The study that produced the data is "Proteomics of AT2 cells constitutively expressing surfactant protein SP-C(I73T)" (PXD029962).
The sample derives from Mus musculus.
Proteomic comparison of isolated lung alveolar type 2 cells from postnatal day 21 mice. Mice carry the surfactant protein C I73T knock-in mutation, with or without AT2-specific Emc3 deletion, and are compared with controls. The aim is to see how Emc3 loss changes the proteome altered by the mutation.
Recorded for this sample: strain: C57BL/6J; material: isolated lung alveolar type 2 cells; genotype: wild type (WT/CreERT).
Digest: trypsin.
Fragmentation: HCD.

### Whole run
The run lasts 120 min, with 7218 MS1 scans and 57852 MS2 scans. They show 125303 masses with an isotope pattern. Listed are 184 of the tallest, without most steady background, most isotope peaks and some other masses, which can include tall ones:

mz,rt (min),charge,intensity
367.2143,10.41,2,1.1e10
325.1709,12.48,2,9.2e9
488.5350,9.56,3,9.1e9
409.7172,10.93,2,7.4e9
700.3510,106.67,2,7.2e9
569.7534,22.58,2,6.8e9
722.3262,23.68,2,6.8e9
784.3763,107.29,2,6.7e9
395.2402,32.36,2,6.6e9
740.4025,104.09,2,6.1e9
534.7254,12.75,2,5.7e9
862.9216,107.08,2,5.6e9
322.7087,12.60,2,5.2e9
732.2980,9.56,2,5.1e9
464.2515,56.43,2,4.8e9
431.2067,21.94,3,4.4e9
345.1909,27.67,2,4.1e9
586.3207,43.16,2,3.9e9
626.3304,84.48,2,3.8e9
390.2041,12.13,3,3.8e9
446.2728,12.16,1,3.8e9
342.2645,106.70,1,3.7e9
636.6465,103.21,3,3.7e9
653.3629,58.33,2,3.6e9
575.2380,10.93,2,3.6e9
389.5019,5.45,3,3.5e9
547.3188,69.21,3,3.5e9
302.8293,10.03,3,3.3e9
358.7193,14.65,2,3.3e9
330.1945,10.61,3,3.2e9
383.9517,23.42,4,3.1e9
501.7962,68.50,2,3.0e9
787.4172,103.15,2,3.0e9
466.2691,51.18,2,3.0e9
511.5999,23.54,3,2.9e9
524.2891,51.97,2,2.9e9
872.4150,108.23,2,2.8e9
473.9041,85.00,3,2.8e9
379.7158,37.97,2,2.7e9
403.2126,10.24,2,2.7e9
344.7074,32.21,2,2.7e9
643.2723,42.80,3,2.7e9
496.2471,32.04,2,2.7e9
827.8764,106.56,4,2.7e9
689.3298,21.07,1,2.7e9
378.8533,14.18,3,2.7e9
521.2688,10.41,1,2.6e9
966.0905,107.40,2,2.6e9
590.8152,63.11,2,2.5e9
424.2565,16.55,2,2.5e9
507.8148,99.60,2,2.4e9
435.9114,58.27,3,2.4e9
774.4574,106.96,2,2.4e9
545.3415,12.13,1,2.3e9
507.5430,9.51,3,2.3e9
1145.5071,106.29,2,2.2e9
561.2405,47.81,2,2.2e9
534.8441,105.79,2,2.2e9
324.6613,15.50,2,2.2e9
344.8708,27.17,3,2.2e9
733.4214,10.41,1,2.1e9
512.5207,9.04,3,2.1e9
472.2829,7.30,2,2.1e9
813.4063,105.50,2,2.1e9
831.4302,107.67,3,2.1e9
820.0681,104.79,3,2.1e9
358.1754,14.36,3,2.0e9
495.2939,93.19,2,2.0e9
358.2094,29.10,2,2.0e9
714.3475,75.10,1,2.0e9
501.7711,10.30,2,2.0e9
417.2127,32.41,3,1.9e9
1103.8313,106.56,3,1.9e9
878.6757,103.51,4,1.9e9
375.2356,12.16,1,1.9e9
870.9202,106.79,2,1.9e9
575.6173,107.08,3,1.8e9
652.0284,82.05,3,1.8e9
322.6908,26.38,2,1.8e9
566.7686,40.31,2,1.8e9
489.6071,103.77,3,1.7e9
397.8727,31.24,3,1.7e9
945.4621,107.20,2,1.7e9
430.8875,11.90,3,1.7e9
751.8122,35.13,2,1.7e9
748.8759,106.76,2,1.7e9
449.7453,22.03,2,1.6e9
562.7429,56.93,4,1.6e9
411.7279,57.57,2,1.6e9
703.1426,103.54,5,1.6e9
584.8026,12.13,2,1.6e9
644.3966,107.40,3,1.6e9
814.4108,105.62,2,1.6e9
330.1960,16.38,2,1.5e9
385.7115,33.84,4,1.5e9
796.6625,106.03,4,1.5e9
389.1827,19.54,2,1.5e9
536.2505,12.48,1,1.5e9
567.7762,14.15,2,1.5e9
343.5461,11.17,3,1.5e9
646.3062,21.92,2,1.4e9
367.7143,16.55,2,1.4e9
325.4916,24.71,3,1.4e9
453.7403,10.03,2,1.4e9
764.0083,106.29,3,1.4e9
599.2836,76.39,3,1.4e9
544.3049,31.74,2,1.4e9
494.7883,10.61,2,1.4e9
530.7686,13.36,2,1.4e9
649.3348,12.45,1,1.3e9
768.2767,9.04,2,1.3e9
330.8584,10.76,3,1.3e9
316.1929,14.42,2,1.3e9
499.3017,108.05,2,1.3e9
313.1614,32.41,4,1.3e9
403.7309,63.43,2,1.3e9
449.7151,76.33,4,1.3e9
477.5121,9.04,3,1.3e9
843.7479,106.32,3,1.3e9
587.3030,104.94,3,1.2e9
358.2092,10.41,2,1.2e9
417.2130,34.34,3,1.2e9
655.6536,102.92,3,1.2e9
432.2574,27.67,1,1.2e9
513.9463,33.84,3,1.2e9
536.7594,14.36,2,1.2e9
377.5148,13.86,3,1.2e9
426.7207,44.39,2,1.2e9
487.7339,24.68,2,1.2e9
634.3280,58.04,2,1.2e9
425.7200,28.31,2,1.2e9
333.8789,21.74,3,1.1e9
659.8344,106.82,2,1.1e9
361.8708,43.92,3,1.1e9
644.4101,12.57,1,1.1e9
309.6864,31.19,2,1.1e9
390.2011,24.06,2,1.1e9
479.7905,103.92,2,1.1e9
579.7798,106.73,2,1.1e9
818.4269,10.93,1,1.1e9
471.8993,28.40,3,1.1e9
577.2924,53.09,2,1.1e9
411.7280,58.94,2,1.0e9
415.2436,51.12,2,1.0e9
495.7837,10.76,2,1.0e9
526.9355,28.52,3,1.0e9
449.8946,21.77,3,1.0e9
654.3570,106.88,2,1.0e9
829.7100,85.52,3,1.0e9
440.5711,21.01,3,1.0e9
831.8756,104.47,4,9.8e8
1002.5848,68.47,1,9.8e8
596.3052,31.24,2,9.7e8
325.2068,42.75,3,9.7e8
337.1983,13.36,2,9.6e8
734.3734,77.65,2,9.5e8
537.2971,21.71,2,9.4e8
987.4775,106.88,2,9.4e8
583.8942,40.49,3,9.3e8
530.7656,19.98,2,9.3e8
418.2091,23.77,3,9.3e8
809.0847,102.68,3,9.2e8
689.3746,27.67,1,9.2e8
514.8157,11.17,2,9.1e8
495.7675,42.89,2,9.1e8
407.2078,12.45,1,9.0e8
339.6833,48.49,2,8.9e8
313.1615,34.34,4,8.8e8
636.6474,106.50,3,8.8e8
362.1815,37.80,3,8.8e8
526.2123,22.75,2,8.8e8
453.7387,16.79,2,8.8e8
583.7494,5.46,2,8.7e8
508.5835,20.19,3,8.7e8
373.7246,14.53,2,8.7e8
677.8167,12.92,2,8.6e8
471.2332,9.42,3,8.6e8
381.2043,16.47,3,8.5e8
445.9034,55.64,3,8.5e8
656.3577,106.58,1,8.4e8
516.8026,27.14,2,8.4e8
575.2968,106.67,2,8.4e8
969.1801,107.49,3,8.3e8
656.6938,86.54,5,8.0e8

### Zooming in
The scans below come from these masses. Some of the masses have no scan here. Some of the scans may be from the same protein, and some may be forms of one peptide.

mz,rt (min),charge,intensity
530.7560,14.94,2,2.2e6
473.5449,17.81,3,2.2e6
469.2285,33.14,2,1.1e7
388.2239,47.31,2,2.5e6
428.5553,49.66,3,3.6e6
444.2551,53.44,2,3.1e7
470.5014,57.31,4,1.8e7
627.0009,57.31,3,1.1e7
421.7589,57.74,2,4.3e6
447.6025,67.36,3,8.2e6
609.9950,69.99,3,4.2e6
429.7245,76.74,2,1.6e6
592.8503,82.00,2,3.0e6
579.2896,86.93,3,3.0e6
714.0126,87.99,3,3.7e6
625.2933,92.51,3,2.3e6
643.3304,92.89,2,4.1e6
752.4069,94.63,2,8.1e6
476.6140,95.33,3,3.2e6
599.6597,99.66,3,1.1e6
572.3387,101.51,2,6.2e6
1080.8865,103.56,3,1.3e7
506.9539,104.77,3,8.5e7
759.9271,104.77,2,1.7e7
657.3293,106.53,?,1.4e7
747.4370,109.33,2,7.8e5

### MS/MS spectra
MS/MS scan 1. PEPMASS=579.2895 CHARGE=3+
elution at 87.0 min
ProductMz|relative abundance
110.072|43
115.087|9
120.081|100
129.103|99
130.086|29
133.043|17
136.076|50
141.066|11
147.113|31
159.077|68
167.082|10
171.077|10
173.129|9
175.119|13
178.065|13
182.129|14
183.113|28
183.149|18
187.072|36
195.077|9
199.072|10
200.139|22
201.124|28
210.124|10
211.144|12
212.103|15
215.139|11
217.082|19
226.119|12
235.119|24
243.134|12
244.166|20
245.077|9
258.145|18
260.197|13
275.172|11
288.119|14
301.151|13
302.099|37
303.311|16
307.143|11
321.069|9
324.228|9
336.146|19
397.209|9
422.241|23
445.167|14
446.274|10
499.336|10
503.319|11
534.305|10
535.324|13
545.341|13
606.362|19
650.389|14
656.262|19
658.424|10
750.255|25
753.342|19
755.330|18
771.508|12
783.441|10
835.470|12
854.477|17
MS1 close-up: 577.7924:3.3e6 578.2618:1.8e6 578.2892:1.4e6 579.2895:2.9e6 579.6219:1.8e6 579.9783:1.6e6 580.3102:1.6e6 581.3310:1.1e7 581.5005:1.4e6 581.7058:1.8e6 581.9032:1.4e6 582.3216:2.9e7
Assignment: DADLTDAAQTQALFQK (confidence 0.99)
From: GDP-L-fucose synthase (Gfus, P23591)
Peak assignments: y1 (147.113), y2 (275.172), y3 (422.241), y4 (535.324), y5 (606.362), y7 (835.470), b2 (187.072), b3 (302.099), y1-H2O (129.103), y1-NH3 (130.086), y2-NH3 (258.145), b8-H2O (755.330), a2 (159.077), int(TDA) (288.119), int(AQT) (301.151), immonium F (120.081)

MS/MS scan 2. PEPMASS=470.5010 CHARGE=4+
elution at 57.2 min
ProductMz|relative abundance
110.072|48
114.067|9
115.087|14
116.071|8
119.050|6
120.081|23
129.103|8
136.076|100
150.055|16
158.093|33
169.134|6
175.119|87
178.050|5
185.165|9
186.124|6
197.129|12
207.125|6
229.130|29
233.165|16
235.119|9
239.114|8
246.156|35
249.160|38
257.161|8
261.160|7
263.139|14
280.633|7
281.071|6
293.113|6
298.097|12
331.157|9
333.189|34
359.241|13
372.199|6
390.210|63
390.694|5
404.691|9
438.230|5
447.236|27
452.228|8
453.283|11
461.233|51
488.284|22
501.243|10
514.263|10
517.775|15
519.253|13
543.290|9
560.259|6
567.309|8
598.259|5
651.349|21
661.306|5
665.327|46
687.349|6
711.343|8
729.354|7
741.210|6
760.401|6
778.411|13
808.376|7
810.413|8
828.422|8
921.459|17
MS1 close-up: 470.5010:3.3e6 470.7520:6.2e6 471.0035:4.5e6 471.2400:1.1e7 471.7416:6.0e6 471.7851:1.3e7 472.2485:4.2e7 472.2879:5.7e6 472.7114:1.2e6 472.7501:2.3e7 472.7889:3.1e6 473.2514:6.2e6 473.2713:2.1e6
Assignment: IFTHSTPHIVLNEGSAR (confidence 0.99)
From: BPI fold-containing family B member 1 (Bpifb1, Q61114)
Peak assignments: y1 (175.119), y2 (246.156), y3 (333.189), y4 (390.210), y5 (519.253), b2 (261.160), b6 (687.349), b8 (921.459), b8^2+ (461.233), b9^2+ (517.775), b10^2+ (567.309), y1-NH3 (158.093), y2-NH3 (229.130), y4-H2O (372.199), y5-H2O (501.243), y7-NH3 (729.354), y8-NH3 (828.422), b8-H2O^2+ (452.228), a2 (233.165), int(PH-CO) (207.125), int(PH) (235.119), int(TH) (239.114), immonium H (110.072), immonium F (120.081)

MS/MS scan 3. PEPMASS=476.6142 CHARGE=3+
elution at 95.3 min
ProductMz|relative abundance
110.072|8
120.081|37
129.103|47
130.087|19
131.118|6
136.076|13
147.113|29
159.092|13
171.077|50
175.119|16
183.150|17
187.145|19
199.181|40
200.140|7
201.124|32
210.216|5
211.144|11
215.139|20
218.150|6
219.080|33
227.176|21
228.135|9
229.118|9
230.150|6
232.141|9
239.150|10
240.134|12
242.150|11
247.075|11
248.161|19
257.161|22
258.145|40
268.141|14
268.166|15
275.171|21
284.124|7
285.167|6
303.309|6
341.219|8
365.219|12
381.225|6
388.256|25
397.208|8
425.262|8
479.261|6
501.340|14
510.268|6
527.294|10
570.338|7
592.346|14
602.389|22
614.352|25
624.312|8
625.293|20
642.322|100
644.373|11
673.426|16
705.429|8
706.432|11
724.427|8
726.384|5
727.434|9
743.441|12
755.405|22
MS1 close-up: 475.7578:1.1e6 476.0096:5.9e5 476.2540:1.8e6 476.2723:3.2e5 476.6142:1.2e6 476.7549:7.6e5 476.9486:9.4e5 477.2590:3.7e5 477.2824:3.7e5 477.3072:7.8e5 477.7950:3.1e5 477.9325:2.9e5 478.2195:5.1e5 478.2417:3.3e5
Assignment: QRLEDLATLIQK (confidence 0.99)
From: Unconventional myosin-Ib (Myo1b, P46735)
Peak assignments: y1 (147.113), y2 (275.171), y3 (388.256), y4 (501.340), y5 (602.389), y6 (673.426), b2 (285.167), b4 (527.294), b5 (642.322), b6 (755.405), y1-H2O (129.103), y1-NH3 (130.087), y2-H2O (257.161), y2-NH3 (258.145), b2-NH3 (268.141), b3-NH3 (381.225), b4-NH3 (510.268), b5-H2O (624.312), b5-NH3 (625.293)

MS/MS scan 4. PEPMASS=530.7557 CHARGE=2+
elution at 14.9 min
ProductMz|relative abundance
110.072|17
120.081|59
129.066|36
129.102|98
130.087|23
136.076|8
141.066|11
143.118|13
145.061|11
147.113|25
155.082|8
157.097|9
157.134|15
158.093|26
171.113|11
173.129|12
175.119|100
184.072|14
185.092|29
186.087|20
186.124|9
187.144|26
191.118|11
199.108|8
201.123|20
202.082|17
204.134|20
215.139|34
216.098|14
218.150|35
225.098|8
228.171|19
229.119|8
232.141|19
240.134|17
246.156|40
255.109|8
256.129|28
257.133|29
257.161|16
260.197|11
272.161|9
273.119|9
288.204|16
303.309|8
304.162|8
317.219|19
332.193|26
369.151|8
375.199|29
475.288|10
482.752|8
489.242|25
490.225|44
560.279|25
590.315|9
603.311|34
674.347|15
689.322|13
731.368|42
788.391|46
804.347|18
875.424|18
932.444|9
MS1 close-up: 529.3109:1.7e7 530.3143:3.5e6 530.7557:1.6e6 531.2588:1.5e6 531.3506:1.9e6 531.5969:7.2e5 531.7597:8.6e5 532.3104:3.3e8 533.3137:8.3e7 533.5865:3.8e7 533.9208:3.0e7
Assignment: AGGSGGALDEAR (confidence 0.99)
From: ATPase family, AAA domain containing 2B (Atad2b, E9Q166)
Peak assignments: y1 (175.119), y2 (246.156), y3 (375.199), y4 (490.225), y5 (603.311), y6 (674.347), y7 (731.368), y8 (788.391), y9 (875.424), y10 (932.444), b2 (129.066), b3 (186.087), b4 (273.119), b4-H2O (255.109), b6-H2O (369.151), a3 (158.093), int(GGS-H2O) (184.072), int(GGS) (202.082)

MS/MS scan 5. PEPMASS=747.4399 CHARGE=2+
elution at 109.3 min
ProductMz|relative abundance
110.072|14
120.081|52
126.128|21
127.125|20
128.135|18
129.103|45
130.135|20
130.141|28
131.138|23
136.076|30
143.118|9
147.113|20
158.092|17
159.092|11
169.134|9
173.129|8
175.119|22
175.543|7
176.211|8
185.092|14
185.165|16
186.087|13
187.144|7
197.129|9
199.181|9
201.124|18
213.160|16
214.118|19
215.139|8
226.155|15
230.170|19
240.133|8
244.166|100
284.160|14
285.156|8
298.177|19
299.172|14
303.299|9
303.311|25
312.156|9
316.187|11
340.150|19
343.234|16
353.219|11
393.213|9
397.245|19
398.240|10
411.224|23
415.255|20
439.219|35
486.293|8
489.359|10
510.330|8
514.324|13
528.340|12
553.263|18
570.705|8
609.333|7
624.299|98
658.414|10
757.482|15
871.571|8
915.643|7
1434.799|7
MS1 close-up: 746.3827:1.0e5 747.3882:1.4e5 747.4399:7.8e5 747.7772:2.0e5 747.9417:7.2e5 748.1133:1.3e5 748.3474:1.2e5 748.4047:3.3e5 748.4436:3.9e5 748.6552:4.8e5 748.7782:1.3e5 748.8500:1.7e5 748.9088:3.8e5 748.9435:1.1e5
Assignment: Q[Ammonia-loss]DLVNAIVTTLVPK (confidence 0.15); QDLVN[Ammonia-loss]AIVTTLVPK (confidence 0.15)
From: BPI fold-containing family B member 1 (Bpifb1, Q61114), if the peptide is right
Peak assignments for the first candidate: y1 (147.113), y2 (244.166), y3 (343.234), y6 (658.414), y7 (757.482), b3 (340.150), b4 (439.219), b5 (553.263), b6 (624.299), y1-H2O (129.103), y2-H2O (226.155), a3 (312.156), a4 (411.224), int(VNA) (285.156), int(TTL-H2O) (298.177), int(NAI) (299.172), int(TTL) (316.187), int(LVNA) (398.240), int(IVTT) (415.255)

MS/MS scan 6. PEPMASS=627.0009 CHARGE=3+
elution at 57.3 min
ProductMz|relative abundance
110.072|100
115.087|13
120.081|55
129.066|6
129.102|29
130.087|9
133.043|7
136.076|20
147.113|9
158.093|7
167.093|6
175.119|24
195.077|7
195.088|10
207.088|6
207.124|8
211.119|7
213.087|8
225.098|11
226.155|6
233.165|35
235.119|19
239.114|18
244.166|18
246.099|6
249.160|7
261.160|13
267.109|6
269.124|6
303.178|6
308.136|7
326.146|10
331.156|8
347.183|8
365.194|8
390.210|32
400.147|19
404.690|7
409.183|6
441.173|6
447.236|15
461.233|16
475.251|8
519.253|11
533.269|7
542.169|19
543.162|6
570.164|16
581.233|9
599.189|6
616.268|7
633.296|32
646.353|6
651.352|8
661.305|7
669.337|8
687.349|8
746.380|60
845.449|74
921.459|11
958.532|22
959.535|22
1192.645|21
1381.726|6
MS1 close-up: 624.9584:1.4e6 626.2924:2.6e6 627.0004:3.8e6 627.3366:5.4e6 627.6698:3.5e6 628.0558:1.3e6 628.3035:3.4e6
The same neutral mass as scan 2, in a different charge state and at about the same time. The peaks in common include that scan's b2, b6, b8, b8^2+, y1, y4 and y5.
Assignment: IFTHSTPHIVLNEGSAR (confidence 0.99)
From: BPI fold-containing family B member 1 (Bpifb1, Q61114)
Peak assignments: y1 (175.119), y4 (390.210), y5 (519.253), y6 (633.296), y7 (746.380), y8 (845.449), y9 (958.532), y11 (1192.645), b2 (261.160), b6 (687.349), b8 (921.459), b8^2+ (461.233), y1-NH3 (158.093), y6-NH3 (616.268), b6-H2O (669.337), a2 (233.165), int(HS-H2O) (207.088), int(PH-CO) (207.124), int(TH-CO) (211.119), int(HS) (225.098), int(PH) (235.119), int(TH) (239.114), int(THS-H2O) (308.136), int(THS) (326.146), immonium H (110.072), immonium F (120.081), y9 iso1 (959.535)

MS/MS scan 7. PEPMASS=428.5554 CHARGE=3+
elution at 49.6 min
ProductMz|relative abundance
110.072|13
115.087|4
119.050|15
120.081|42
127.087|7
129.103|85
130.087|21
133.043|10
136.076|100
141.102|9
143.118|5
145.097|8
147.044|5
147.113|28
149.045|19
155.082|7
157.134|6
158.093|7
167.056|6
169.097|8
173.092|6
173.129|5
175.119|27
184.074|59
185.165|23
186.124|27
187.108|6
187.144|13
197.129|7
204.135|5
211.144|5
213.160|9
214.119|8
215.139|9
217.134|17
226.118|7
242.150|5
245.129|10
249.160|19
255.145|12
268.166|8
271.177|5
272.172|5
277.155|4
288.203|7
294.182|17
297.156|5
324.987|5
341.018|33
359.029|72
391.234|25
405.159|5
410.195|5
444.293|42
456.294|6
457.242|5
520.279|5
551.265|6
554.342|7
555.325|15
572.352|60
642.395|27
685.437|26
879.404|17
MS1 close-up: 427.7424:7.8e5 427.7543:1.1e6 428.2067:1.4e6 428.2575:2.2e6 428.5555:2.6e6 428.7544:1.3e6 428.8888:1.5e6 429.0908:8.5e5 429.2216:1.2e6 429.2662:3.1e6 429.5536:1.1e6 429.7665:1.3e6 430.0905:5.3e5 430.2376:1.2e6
Assignment: YLKDVNC[Carbamidomethyl]PFK (confidence 0.99)
From: RNA transcription, translation and transport factor protein (RTRAF, Q9CQE8)
Peak assignments: y1 (147.113), y2 (294.182), y3 (391.234), y4 (551.265), y7 (879.404), b2 (277.155), b4 (520.279), y1-H2O (129.103), y1-NH3 (130.087), a2 (249.160), int(C[Carbamidomethyl]PF) (405.159), int(KDVN) (457.242), immonium F (120.081), immonium C(cam) (133.043), immonium Y (136.076)

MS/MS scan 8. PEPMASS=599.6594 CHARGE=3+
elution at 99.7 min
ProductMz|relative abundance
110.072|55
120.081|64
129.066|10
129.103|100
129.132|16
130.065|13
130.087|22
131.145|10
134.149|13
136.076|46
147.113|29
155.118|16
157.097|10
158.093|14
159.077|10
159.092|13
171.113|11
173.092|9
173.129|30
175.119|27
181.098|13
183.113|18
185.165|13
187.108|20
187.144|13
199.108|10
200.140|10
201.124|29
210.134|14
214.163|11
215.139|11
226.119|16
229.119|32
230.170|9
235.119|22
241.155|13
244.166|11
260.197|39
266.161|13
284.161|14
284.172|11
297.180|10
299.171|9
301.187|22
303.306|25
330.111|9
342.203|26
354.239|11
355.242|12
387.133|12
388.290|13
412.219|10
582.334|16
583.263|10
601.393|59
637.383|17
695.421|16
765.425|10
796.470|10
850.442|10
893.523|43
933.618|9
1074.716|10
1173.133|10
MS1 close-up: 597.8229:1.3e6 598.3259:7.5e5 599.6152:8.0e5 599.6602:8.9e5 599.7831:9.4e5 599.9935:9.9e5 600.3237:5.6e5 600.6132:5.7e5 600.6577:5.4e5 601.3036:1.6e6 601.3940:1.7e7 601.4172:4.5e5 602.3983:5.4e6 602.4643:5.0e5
Assignment: LSTVDMTGVPTLANLHK (confidence 0.90)
From: Phosphatidylglycerophosphatase and protein-tyrosine phosphatase 1 (Ptpmt1, Q66GT5)
Peak assignments: y1 (147.113), y2 (284.172), y5 (582.334), y6 (695.421), y7 (796.470), y8 (893.523), b2 (201.124), y1-H2O (129.103), y1-NH3 (130.087), y2-H2O (266.161), b2-H2O (183.113), b3-H2O (284.161), a2 (173.129), int(LAN) (299.171), immonium H (110.072)

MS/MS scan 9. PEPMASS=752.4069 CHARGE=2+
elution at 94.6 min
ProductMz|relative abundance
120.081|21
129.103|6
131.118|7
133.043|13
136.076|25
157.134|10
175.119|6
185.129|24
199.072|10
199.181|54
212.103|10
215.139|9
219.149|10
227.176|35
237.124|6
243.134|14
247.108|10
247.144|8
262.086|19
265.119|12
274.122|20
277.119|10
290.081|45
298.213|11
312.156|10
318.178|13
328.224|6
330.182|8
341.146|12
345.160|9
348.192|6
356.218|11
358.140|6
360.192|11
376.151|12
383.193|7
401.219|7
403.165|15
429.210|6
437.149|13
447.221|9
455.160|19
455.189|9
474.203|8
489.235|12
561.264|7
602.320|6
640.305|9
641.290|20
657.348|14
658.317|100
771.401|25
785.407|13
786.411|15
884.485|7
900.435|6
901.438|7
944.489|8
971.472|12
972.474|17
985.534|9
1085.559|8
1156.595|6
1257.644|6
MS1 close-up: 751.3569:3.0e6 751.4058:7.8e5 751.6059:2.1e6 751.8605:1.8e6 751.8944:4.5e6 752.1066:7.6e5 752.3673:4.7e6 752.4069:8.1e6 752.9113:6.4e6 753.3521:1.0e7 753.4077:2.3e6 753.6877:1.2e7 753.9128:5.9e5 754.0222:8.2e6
Assignment: ILEYTLLPNENGK (confidence 0.99)
From: BPI fold-containing family B member 1 (Bpifb1, Q61114)
Peak assignments: y3 (318.178), y4 (447.221), y5 (561.264), y6 (658.317), y7 (771.401), y8 (884.485), y9 (985.534), b2 (227.176), b3 (356.218), y1-H2O (129.103), y4-H2O (429.210), y6-H2O (640.305), y6-NH3 (641.290), b5-H2O (602.320), a2 (199.181), a3 (328.224), int(PNE) (341.146), int(PNEN) (455.189), immonium Y (136.076)

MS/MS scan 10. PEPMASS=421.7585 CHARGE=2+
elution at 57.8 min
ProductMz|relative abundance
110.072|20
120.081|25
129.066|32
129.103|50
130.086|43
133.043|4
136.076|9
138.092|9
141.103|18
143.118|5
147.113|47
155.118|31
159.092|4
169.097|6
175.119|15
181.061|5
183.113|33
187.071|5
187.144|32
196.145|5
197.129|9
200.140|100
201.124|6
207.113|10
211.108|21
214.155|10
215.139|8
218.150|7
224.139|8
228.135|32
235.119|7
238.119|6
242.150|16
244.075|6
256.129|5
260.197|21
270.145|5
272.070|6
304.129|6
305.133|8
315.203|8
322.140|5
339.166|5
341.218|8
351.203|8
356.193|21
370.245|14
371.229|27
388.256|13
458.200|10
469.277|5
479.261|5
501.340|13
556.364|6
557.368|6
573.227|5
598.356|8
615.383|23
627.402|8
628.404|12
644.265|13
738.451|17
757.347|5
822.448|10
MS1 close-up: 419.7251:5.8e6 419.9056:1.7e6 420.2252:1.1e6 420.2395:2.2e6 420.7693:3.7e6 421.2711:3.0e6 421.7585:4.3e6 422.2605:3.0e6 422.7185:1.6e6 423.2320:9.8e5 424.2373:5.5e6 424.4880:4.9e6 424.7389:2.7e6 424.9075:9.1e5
Assignment: NLNIQLK (confidence 0.99)
From: GPI-anchor transamidase component PIGT (Pigt, Q8BXQ2)
Peak assignments: y1 (147.113), y2 (260.197), y3 (388.256), y4 (501.340), y5 (615.383), b2 (228.135), y1-H2O (129.103), y1-NH3 (130.086), y3-H2O (370.245), y3-NH3 (371.229), y5-NH3 (598.356), b2-NH3 (211.108), a2 (200.140), int(LNI) (341.218), int(NIQ) (356.193), int(LNIQ) (469.277)

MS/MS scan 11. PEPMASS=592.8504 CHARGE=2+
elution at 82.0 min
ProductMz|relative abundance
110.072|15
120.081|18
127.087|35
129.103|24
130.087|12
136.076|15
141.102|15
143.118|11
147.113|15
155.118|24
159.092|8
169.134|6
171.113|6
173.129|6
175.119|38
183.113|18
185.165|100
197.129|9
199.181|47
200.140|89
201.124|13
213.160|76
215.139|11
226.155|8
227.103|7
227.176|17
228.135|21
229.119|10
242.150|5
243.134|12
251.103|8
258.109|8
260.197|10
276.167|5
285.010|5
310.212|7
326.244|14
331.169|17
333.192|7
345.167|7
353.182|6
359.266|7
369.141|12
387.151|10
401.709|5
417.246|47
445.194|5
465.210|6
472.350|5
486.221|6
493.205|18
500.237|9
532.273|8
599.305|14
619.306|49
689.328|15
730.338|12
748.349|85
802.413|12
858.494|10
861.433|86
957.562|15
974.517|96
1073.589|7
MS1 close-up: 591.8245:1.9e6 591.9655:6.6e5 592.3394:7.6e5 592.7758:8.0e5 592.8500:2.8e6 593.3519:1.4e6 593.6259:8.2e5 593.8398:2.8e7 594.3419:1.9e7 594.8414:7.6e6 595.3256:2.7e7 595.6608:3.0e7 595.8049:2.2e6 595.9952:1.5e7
Assignment: NIVEEQLVLK (confidence 0.90)
From: Complex I assembly factor ACAD9, mitochondrial (Acad9, Q8JZN5)
Peak assignments: y1 (147.113), y2 (260.197), y3 (359.266), y4 (472.350), y7 (858.494), y8 (957.562), b2 (228.135), y1-H2O (129.103), y1-NH3 (130.087), a2 (200.140)

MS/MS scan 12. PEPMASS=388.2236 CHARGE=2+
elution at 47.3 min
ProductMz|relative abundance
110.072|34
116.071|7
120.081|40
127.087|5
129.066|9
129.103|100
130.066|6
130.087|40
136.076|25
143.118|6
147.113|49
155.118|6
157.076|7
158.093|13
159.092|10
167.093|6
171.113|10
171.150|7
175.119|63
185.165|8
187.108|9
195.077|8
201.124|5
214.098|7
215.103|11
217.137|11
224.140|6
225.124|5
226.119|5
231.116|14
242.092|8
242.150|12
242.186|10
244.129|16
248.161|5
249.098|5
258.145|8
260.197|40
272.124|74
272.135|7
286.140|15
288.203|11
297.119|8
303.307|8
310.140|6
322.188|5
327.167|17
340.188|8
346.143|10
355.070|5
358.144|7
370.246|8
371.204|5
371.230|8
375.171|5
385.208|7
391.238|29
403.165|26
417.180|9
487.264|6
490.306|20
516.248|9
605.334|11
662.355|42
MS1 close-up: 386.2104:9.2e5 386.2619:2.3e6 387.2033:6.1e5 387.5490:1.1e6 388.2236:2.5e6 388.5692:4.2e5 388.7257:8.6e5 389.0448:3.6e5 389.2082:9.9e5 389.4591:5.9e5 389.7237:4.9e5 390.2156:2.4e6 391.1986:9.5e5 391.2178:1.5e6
Assignment: IGDVMLK (confidence 0.99)
From: FERM, ARHGEF and pleckstrin domain-containing protein 1 (Farp1, F8VPU2)
Peak assignments: y1 (147.113), y2 (260.197), y3 (391.238), y4 (490.306), y5 (605.334), y6 (662.355), b2 (171.113), b3 (286.140), b4 (385.208), b5 (516.248), y1-H2O (129.103), y1-NH3 (130.087), y2-H2O (242.186), a2 (143.118), a3 (258.145), int(GDV) (272.124), int(DVM) (346.143), int(GDVM) (403.165)

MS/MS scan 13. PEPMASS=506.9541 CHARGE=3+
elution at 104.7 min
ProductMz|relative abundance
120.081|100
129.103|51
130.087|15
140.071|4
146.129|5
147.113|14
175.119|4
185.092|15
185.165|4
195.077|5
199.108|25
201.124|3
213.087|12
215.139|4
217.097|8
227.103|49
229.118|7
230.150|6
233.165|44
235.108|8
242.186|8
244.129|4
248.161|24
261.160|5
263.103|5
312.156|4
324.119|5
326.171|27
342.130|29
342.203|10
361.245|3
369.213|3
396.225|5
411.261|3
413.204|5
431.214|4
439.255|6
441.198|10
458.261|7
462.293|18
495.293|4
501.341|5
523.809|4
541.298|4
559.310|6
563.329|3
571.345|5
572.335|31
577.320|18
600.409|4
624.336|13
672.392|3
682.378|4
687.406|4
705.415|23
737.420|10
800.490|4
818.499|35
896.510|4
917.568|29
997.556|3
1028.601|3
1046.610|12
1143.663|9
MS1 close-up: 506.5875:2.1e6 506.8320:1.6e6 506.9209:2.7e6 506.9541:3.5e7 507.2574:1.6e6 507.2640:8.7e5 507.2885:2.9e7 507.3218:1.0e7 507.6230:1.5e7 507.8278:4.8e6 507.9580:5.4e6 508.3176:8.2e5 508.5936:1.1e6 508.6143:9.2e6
Assignment: LFDPEVLKDTLTK (confidence 0.99)
From: BPI fold-containing family B member 1 (Bpifb1, Q61114)
Peak assignments: y1 (147.113), y2 (248.161), y3 (361.245), y4 (462.293), y5 (577.320), y6 (705.415), y7 (818.499), y8 (917.568), y9 (1046.610), y9^2+ (523.809), y10 (1143.663), y10^2+ (572.335), b2 (261.160), y1-H2O (129.103), y1-NH3 (130.087), y2-H2O (230.150), y5-H2O (559.310), y6-H2O (687.406), y7-H2O (800.490), y9-H2O (1028.601), y10-H2O^2+ (563.329), a2 (233.165), int(DP-CO) (185.092), int(PE-CO) (199.108), int(EV-CO) (201.124), int(DP) (213.087), int(TL) (215.139), int(PE) (227.103), int(EV) (229.118), int(FD-CO) (235.108), int(LK) (242.186), int(KD) (244.129), int(FD) (263.103), int(DPE-H2O) (324.119), int(PEV) (326.171), int(DPE) (342.130), int(EVL) (342.203), int(DTLT) (431.214), int(PEVL) (439.255), int(DPEV) (441.198), int(LKDT) (458.261), int(PEVLKD) (682.378), immonium F (120.081)

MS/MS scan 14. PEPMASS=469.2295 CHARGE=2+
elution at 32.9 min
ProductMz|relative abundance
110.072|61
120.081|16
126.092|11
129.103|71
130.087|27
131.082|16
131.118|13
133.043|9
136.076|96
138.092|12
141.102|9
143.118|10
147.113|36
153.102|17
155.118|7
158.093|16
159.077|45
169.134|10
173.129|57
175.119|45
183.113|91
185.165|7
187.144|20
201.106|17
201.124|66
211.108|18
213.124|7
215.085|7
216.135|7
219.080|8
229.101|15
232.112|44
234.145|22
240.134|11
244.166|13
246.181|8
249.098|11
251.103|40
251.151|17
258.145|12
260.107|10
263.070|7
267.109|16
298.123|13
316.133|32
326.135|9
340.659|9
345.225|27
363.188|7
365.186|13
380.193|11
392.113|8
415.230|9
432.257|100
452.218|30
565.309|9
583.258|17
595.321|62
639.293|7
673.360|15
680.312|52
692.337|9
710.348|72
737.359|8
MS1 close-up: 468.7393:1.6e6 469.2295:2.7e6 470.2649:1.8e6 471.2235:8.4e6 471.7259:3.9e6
Assignment: TGVPMSMSK (confidence 0.99)
From: BPI fold-containing family B member 1 (Bpifb1, Q61114)
Peak assignments: y1 (147.113), y2 (234.145), y3 (365.186), y4 (452.218), y5 (583.258), y6 (680.312), y6^2+ (340.659), b2 (159.077), b3 (258.145), y1-H2O (129.103), y1-NH3 (130.087), y2-H2O (216.135), b3-H2O (240.134), a2 (131.082)

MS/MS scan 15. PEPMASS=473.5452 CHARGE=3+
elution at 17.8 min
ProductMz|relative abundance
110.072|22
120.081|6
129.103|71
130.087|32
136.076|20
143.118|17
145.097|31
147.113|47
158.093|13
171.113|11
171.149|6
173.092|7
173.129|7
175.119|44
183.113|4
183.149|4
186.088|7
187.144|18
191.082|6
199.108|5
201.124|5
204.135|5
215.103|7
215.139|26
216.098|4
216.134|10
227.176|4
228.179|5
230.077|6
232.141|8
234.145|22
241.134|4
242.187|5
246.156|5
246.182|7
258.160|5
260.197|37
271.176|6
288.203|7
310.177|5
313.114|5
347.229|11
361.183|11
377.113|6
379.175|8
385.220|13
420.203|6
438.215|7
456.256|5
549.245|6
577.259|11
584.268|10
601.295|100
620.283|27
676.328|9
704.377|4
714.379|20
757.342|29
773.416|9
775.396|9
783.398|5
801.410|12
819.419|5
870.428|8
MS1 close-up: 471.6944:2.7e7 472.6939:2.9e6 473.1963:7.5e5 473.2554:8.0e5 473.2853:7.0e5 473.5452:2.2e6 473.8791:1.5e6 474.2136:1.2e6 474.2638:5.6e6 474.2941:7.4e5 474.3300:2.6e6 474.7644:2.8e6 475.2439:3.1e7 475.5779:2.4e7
Assignment: TANDM[Oxidation]IHAENMR (confidence 0.99)
From: Moesin (Msn, P26041)
Peak assignments: y1 (175.119), y3 (420.203), y4 (549.245), y5 (620.283), y6 (757.342), y6^2+ (379.175), y7 (870.428), b2 (173.092), y1-NH3 (158.093), a2 (145.097), int(NDM[Oxidation]) (377.113), immonium H (110.072)
Apparently also in the isolation window: RIDTDLSK, charge 2, m/z 474.26; its peaks: y1 (147.113), y2 (234.145), y3 (347.229), b3 (385.220), b5 (601.295), b6 (714.379), b7 (801.410)

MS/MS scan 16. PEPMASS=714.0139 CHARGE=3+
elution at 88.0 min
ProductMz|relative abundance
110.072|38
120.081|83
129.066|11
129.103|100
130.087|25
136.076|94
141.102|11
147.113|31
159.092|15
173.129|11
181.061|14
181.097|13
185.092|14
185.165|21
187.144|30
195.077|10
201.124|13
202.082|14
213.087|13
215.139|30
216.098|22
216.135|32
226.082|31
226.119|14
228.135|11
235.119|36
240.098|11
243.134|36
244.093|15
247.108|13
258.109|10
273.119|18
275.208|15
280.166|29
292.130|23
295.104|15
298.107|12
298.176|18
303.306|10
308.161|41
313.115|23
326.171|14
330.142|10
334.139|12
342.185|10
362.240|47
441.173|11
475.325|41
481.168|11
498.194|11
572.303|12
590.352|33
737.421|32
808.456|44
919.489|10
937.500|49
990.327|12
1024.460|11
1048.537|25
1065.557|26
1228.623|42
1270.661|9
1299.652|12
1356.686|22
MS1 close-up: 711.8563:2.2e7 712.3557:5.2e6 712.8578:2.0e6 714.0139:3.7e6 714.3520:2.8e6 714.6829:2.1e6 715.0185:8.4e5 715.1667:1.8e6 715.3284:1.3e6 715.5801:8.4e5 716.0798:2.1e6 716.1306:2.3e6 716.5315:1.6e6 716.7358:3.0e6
Assignment: [Gln->pyro-Glu]-QTIENSQGAYQEAFDISKK (confidence 0.99)
From: 14-3-3 protein theta (Ywhaq, P68254)
Peak assignments: y1 (147.113), y2 (275.208), y3 (362.240), y4 (475.325), y5 (590.352), y6 (737.421), y7 (808.456), y8 (937.500), y9 (1065.557), y10 (1228.623), y11 (1299.652), y12 (1356.686), b2 (213.087), b3 (326.171), y1-H2O (129.103), y1-NH3 (130.087), y8-H2O (919.489), y9-NH3 (1048.537), b2-H2O (195.077), b3-H2O (308.161), a2 (185.092), a3 (298.176), int(GA) (129.066), int(IS-CO) (173.129), int(TI-CO) (187.144), int(IS) (201.124), int(NS) (202.082), int(TI) (215.139), int(SQ) (216.098), int(SK) (216.135), int(EN-H2O) (226.082), int(QE-H2O) (240.098), int(IE) (243.134), int(EN) (244.093), int(QE) (258.109), int(SQG) (273.119), int(YQ) (292.130), int(NSQ) (330.142), int(AFD) (334.139), immonium F (120.081), immonium Y (136.076)

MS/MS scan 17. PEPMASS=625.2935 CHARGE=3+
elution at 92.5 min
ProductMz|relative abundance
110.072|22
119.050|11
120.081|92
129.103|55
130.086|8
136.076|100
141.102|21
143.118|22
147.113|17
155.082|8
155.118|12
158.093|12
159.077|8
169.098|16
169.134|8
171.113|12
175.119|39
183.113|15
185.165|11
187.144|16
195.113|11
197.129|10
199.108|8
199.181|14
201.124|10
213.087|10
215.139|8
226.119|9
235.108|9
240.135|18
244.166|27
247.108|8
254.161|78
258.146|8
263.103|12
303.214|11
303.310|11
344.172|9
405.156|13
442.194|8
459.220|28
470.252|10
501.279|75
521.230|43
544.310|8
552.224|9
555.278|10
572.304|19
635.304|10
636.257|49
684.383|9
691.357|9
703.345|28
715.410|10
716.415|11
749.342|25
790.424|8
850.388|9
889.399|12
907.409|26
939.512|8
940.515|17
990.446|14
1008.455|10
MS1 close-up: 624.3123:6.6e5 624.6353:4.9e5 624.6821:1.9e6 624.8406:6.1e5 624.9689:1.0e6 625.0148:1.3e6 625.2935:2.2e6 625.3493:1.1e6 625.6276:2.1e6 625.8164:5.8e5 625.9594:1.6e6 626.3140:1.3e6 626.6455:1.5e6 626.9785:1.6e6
Assignment: [Carbamidomethyl]-KGTDIMYTGTLDC[Carbamidomethyl]WR (confidence 0.55); K[Carbamidomethyl]GTDIMYTGTLDC[Carbamidomethyl]WR (confidence 0.15)
From: ADP/ATP translocase 2 (Slc25a5, P51881), if the peptide is right
Peak assignments for the first candidate: y1 (175.119), y3 (521.230), y4 (636.257), y5 (749.342), y6 (850.388), y7 (907.409), y8 (1008.455), b4 (459.220), b5 (572.304), b6 (703.345), y1-NH3 (158.093), y2-NH3 (344.172), y7-H2O (889.399), y8-H2O (990.446), b2-NH3 (226.119), b4-NH3 (442.194), b5-NH3 (555.278), a5 (544.310), immonium Y (136.076)

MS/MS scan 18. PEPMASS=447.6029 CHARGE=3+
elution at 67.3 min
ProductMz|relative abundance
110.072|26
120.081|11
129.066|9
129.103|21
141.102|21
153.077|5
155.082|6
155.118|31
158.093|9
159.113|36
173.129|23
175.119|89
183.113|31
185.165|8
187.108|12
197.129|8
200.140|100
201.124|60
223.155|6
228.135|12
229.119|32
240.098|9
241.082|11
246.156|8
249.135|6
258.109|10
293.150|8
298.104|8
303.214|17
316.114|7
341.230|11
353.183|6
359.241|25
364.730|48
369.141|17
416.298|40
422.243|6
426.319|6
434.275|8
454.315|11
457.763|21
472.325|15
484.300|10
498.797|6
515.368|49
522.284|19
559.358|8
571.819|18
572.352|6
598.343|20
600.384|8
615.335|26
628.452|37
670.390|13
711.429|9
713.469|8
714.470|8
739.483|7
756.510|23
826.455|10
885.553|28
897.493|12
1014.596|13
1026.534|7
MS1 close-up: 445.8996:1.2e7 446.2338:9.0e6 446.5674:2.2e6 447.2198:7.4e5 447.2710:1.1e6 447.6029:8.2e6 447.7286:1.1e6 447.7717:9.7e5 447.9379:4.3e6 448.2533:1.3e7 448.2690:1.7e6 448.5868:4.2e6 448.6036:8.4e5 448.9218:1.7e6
Compared with scan 11, the neutral mass is about 156.10 Da heavier. Recurring here: scan 11's b2. Moved by the same mass: that scan's y1 to 303.214 (y2 here), y2 to 416.298 (y3 here), y3 to 515.368 (y4 here), y4 to 628.452 (y5 here), y7 to 1014.596 (y8 here).
Assignment: NIVEEQLVLKR (confidence 0.99)
From: Complex I assembly factor ACAD9, mitochondrial (Acad9, Q8JZN5)
Peak assignments: y1 (175.119), y2 (303.214), y3 (416.298), y4 (515.368), y5 (628.452), y6 (756.510), y7 (885.553), y8 (1014.596), b2 (228.135), y1-NH3 (158.093), y6-NH3 (739.483), y7-H2O^2+ (434.275), y8-H2O^2+ (498.797), a2 (200.140)

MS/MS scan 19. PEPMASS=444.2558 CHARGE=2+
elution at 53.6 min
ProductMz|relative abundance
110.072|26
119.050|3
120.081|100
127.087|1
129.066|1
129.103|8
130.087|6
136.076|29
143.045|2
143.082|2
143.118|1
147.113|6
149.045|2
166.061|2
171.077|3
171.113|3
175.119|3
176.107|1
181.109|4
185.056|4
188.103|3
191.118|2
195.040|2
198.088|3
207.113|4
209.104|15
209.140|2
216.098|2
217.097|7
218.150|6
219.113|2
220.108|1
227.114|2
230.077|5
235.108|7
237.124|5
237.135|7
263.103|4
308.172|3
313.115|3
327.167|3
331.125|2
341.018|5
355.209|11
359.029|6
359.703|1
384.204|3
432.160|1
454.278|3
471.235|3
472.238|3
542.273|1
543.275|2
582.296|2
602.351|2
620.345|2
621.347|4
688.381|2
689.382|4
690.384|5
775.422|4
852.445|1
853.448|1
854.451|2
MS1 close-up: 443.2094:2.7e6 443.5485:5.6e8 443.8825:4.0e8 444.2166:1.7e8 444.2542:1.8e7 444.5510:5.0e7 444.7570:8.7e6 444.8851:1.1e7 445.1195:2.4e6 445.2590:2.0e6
Assignment: LGPTQMLK (confidence 0.90)
From: BPI fold-containing family B member 1 (Bpifb1, Q61114)
Peak assignments: y1 (147.113), y5 (620.345), b2 (171.113), y1-H2O (129.103), y1-NH3 (130.087), a2 (143.118)

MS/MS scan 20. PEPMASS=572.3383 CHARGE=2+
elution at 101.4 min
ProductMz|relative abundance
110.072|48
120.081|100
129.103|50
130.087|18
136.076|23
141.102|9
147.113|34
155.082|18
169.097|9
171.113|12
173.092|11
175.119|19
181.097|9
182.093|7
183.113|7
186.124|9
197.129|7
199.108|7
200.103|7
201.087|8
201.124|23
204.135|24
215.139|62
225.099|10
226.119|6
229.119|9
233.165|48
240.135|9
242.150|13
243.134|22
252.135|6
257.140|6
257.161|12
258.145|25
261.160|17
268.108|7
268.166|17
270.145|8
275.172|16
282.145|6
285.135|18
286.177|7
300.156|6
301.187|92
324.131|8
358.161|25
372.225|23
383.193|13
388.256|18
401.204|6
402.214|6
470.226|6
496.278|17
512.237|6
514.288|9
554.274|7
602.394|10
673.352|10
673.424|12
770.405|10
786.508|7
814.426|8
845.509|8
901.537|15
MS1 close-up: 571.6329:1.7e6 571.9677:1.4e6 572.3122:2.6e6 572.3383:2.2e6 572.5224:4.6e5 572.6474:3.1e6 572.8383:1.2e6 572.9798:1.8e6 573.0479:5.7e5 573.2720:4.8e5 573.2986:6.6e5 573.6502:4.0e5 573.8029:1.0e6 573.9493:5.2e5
Against scan 3, this peptide measures about 284.16 Da lighter. Recurring here: scan 3's y1, y2, y3, y5 and y6. Moved by the same mass: scan 3's b4 to 243.134 (b2 here), b5 to 358.161 (b3 here).
Assignment: LEDLATLIQK (confidence 0.99)
From: Unconventional myosin-Ib (Myo1b, P46735)
Peak assignments: y1 (147.113), y2 (275.172), y3 (388.256), y5 (602.394), y6 (673.424), y7 (786.508), y8 (901.537), b2 (243.134), b3 (358.161), y1-H2O (129.103), y1-NH3 (130.087), y2-H2O (257.161), y2-NH3 (258.145), a2 (215.139), int(LAT-H2O) (268.166), int(LAT) (286.177), int(DLA) (300.156), int(DLAT) (401.204)
Apparently also in the isolation window: LFIFHSSLPTAEAPGK, charge 3, m/z 572.31; its peaks: y2 (204.135), b2 (261.160), y3 (301.187), y4 (372.225), y7 (673.352), y8 (770.405)

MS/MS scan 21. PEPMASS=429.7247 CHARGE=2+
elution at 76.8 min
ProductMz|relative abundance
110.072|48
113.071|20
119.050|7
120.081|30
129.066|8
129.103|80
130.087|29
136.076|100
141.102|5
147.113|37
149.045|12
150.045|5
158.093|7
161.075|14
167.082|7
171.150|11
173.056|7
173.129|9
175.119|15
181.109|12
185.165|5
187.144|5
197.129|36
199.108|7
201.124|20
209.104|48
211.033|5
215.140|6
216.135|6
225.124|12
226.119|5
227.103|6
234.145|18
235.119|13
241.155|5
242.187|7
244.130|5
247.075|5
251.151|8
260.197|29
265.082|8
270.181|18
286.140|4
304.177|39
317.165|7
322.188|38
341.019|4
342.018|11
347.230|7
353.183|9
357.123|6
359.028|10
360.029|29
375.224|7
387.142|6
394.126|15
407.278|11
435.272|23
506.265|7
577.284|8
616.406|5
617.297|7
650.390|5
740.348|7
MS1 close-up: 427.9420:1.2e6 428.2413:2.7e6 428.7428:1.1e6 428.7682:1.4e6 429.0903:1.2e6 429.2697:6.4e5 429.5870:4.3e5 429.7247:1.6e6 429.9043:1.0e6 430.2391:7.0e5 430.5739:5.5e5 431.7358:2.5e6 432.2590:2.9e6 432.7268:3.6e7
Assignment: [Gln->pyro-Glu]-QLQMDIK (confidence 0.98)
From: BPI fold-containing family B member 1 (Bpifb1, Q61114)
Peak assignments: y1 (147.113), y2 (260.197), y3 (375.224), y4 (506.265), b2 (225.124), b3 (353.183), y1-H2O (129.103), y1-NH3 (130.087), y2-H2O (242.187), y5-NH3 (617.297), a2 (197.129)
Apparently also in the isolation window: HALIIYDDLSK, charge 3, m/z 429.90; its peaks: b2 (209.104), y2 (234.145), b3 (322.188), y3 (347.230), b4 (435.272), y5 (577.284), y6 (740.348)

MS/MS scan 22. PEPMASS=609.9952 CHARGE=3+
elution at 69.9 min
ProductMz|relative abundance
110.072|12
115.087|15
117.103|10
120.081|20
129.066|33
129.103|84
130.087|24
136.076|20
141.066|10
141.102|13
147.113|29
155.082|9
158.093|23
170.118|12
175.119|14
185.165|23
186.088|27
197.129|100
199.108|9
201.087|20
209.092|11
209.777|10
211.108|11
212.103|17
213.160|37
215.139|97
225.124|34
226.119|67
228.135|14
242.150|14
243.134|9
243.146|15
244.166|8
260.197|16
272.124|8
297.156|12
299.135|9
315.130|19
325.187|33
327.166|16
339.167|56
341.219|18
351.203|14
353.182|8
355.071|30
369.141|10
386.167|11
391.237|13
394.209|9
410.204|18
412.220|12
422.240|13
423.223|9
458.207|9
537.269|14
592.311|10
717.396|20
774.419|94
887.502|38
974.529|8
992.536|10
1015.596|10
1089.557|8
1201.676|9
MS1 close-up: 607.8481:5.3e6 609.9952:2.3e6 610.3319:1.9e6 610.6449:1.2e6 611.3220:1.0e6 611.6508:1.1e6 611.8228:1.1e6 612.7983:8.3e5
Assignment: EINAEAANKLGPTQMLK (confidence 0.99)
From: BPI fold-containing family B member 1 (Bpifb1, Q61114)
Peak assignments: y1 (147.113), y2 (260.197), y3 (391.237), y6 (717.396), y7 (774.419), y8 (887.502), y9 (1015.596), b2 (243.134), y1-H2O (129.103), y1-NH3 (130.087), b2-H2O (225.124), b3-H2O (339.167), b4-H2O (410.204), a2 (215.139), int(AEA) (272.124), int(NAE) (315.130), int(PTQ) (327.166), int(NAEA) (386.167), int(PTQM) (458.207)

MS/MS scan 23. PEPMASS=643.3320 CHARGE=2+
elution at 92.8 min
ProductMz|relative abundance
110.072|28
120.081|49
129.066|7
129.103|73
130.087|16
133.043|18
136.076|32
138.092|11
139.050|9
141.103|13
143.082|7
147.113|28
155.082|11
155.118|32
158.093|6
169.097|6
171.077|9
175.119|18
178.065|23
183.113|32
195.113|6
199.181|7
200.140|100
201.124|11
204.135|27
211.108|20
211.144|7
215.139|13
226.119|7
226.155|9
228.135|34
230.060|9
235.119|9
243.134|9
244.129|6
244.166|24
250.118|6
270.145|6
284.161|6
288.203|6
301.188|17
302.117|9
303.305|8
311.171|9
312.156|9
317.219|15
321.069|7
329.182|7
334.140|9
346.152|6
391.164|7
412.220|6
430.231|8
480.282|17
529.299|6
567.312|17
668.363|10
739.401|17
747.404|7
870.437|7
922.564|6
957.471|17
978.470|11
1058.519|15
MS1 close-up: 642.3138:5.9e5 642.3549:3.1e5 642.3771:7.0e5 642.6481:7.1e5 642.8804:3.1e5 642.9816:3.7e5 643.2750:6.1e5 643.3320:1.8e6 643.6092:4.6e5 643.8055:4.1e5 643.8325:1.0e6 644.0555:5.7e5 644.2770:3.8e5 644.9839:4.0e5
Assignment: NLTSMATSYLGK (confidence 0.99)
From: Golgi apparatus membrane protein TVP23 homolog B (Tvp23b, Q9D8T4)
Peak assignments: y1 (147.113), y2 (204.135), y3 (317.219), y4 (480.282), y5 (567.312), y6 (668.363), y7 (739.401), y8 (870.437), y9 (957.471), y10 (1058.519), b2 (228.135), b3 (329.182), y1-H2O (129.103), y1-NH3 (130.087), b2-NH3 (211.108), b3-H2O (311.171), b3-NH3 (312.156), a2 (200.140), a3 (301.188), int(LT) (215.139), int(TSMA) (391.164), immonium Y (136.076)
Apparently also in the isolation window: C[Carbamidomethyl]C[Carbamidomethyl]AADDKEAC[Carbamidomethyl]FAVEGPK, charge 3, m/z 643.27; its peaks: y2 (244.166), b2 (321.069), y4 (430.231), y5 (529.299), y7 (747.404), y9 (978.470)

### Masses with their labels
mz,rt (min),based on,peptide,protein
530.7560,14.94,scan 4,AGGSGGALDEAR,Atad2b
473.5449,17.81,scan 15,TANDM[Oxidation]IHAENMR,Msn
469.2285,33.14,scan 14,TGVPMSMSK,Bpifb1
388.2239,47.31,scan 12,IGDVMLK,Farp1
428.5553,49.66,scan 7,YLKDVNC[Carbamidomethyl]PFK,RTRAF
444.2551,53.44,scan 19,LGPTQMLK,Bpifb1
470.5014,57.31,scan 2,IFTHSTPHIVLNEGSAR,Bpifb1
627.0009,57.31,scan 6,IFTHSTPHIVLNEGSAR,Bpifb1
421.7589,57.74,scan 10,NLNIQLK,Pigt
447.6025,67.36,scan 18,NIVEEQLVLKR,Acad9
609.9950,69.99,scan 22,EINAEAANKLGPTQMLK,Bpifb1
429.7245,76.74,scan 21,[Gln->pyro-Glu]-QLQMDIK,Bpifb1
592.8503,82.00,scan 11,NIVEEQLVLK,Acad9
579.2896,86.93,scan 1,DADLTDAAQTQALFQK,Gfus
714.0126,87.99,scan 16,[Gln->pyro-Glu]-QTIENSQGAYQEAFDISKK,Ywhaq
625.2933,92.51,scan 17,[Carbamidomethyl]-KGTDIMYTGTLDC[Carbamidomethyl]WR (uncertain),"Slc25a5, if the peptide is right"
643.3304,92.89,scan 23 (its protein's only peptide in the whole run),NLTSMATSYLGK,Tvp23b (rests on one peptide)
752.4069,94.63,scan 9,ILEYTLLPNENGK,Bpifb1
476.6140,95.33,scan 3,QRLEDLATLIQK,Myo1b
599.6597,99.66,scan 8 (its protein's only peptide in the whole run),LSTVDMTGVPTLANLHK,Ptpmt1 (rests on one peptide)
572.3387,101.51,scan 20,LEDLATLIQK,Myo1b
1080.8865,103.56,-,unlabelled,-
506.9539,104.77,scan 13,LFDPEVLKDTLTK,Bpifb1
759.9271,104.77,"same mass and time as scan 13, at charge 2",LFDPEVLKDTLTK,Bpifb1
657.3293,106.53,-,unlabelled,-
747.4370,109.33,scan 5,Q[Ammonia-loss]DLVNAIVTTLVPK (only a guess),"Bpifb1, if the peptide is right"

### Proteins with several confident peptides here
- Scans 2, 6, 9, 13, 14, 19, 21 and 22: 7 peptides of BPI fold-containing family B member 1 (Bpifb1, Q61114). These scans cover residues 315-355, 415-440 and 443-451 of its 474 residues. Scan 5 may belong here too.
- Scans 3 and 20: 2 peptides of Unconventional myosin-Ib (Myo1b, P46735). These scans cover residues 702-713 of its 1107 residues.
- Scans 11 and 18: 2 peptides of Complex I assembly factor ACAD9, mitochondrial (Acad9, Q8JZN5). These scans cover residues 526-536 of its 625 residues.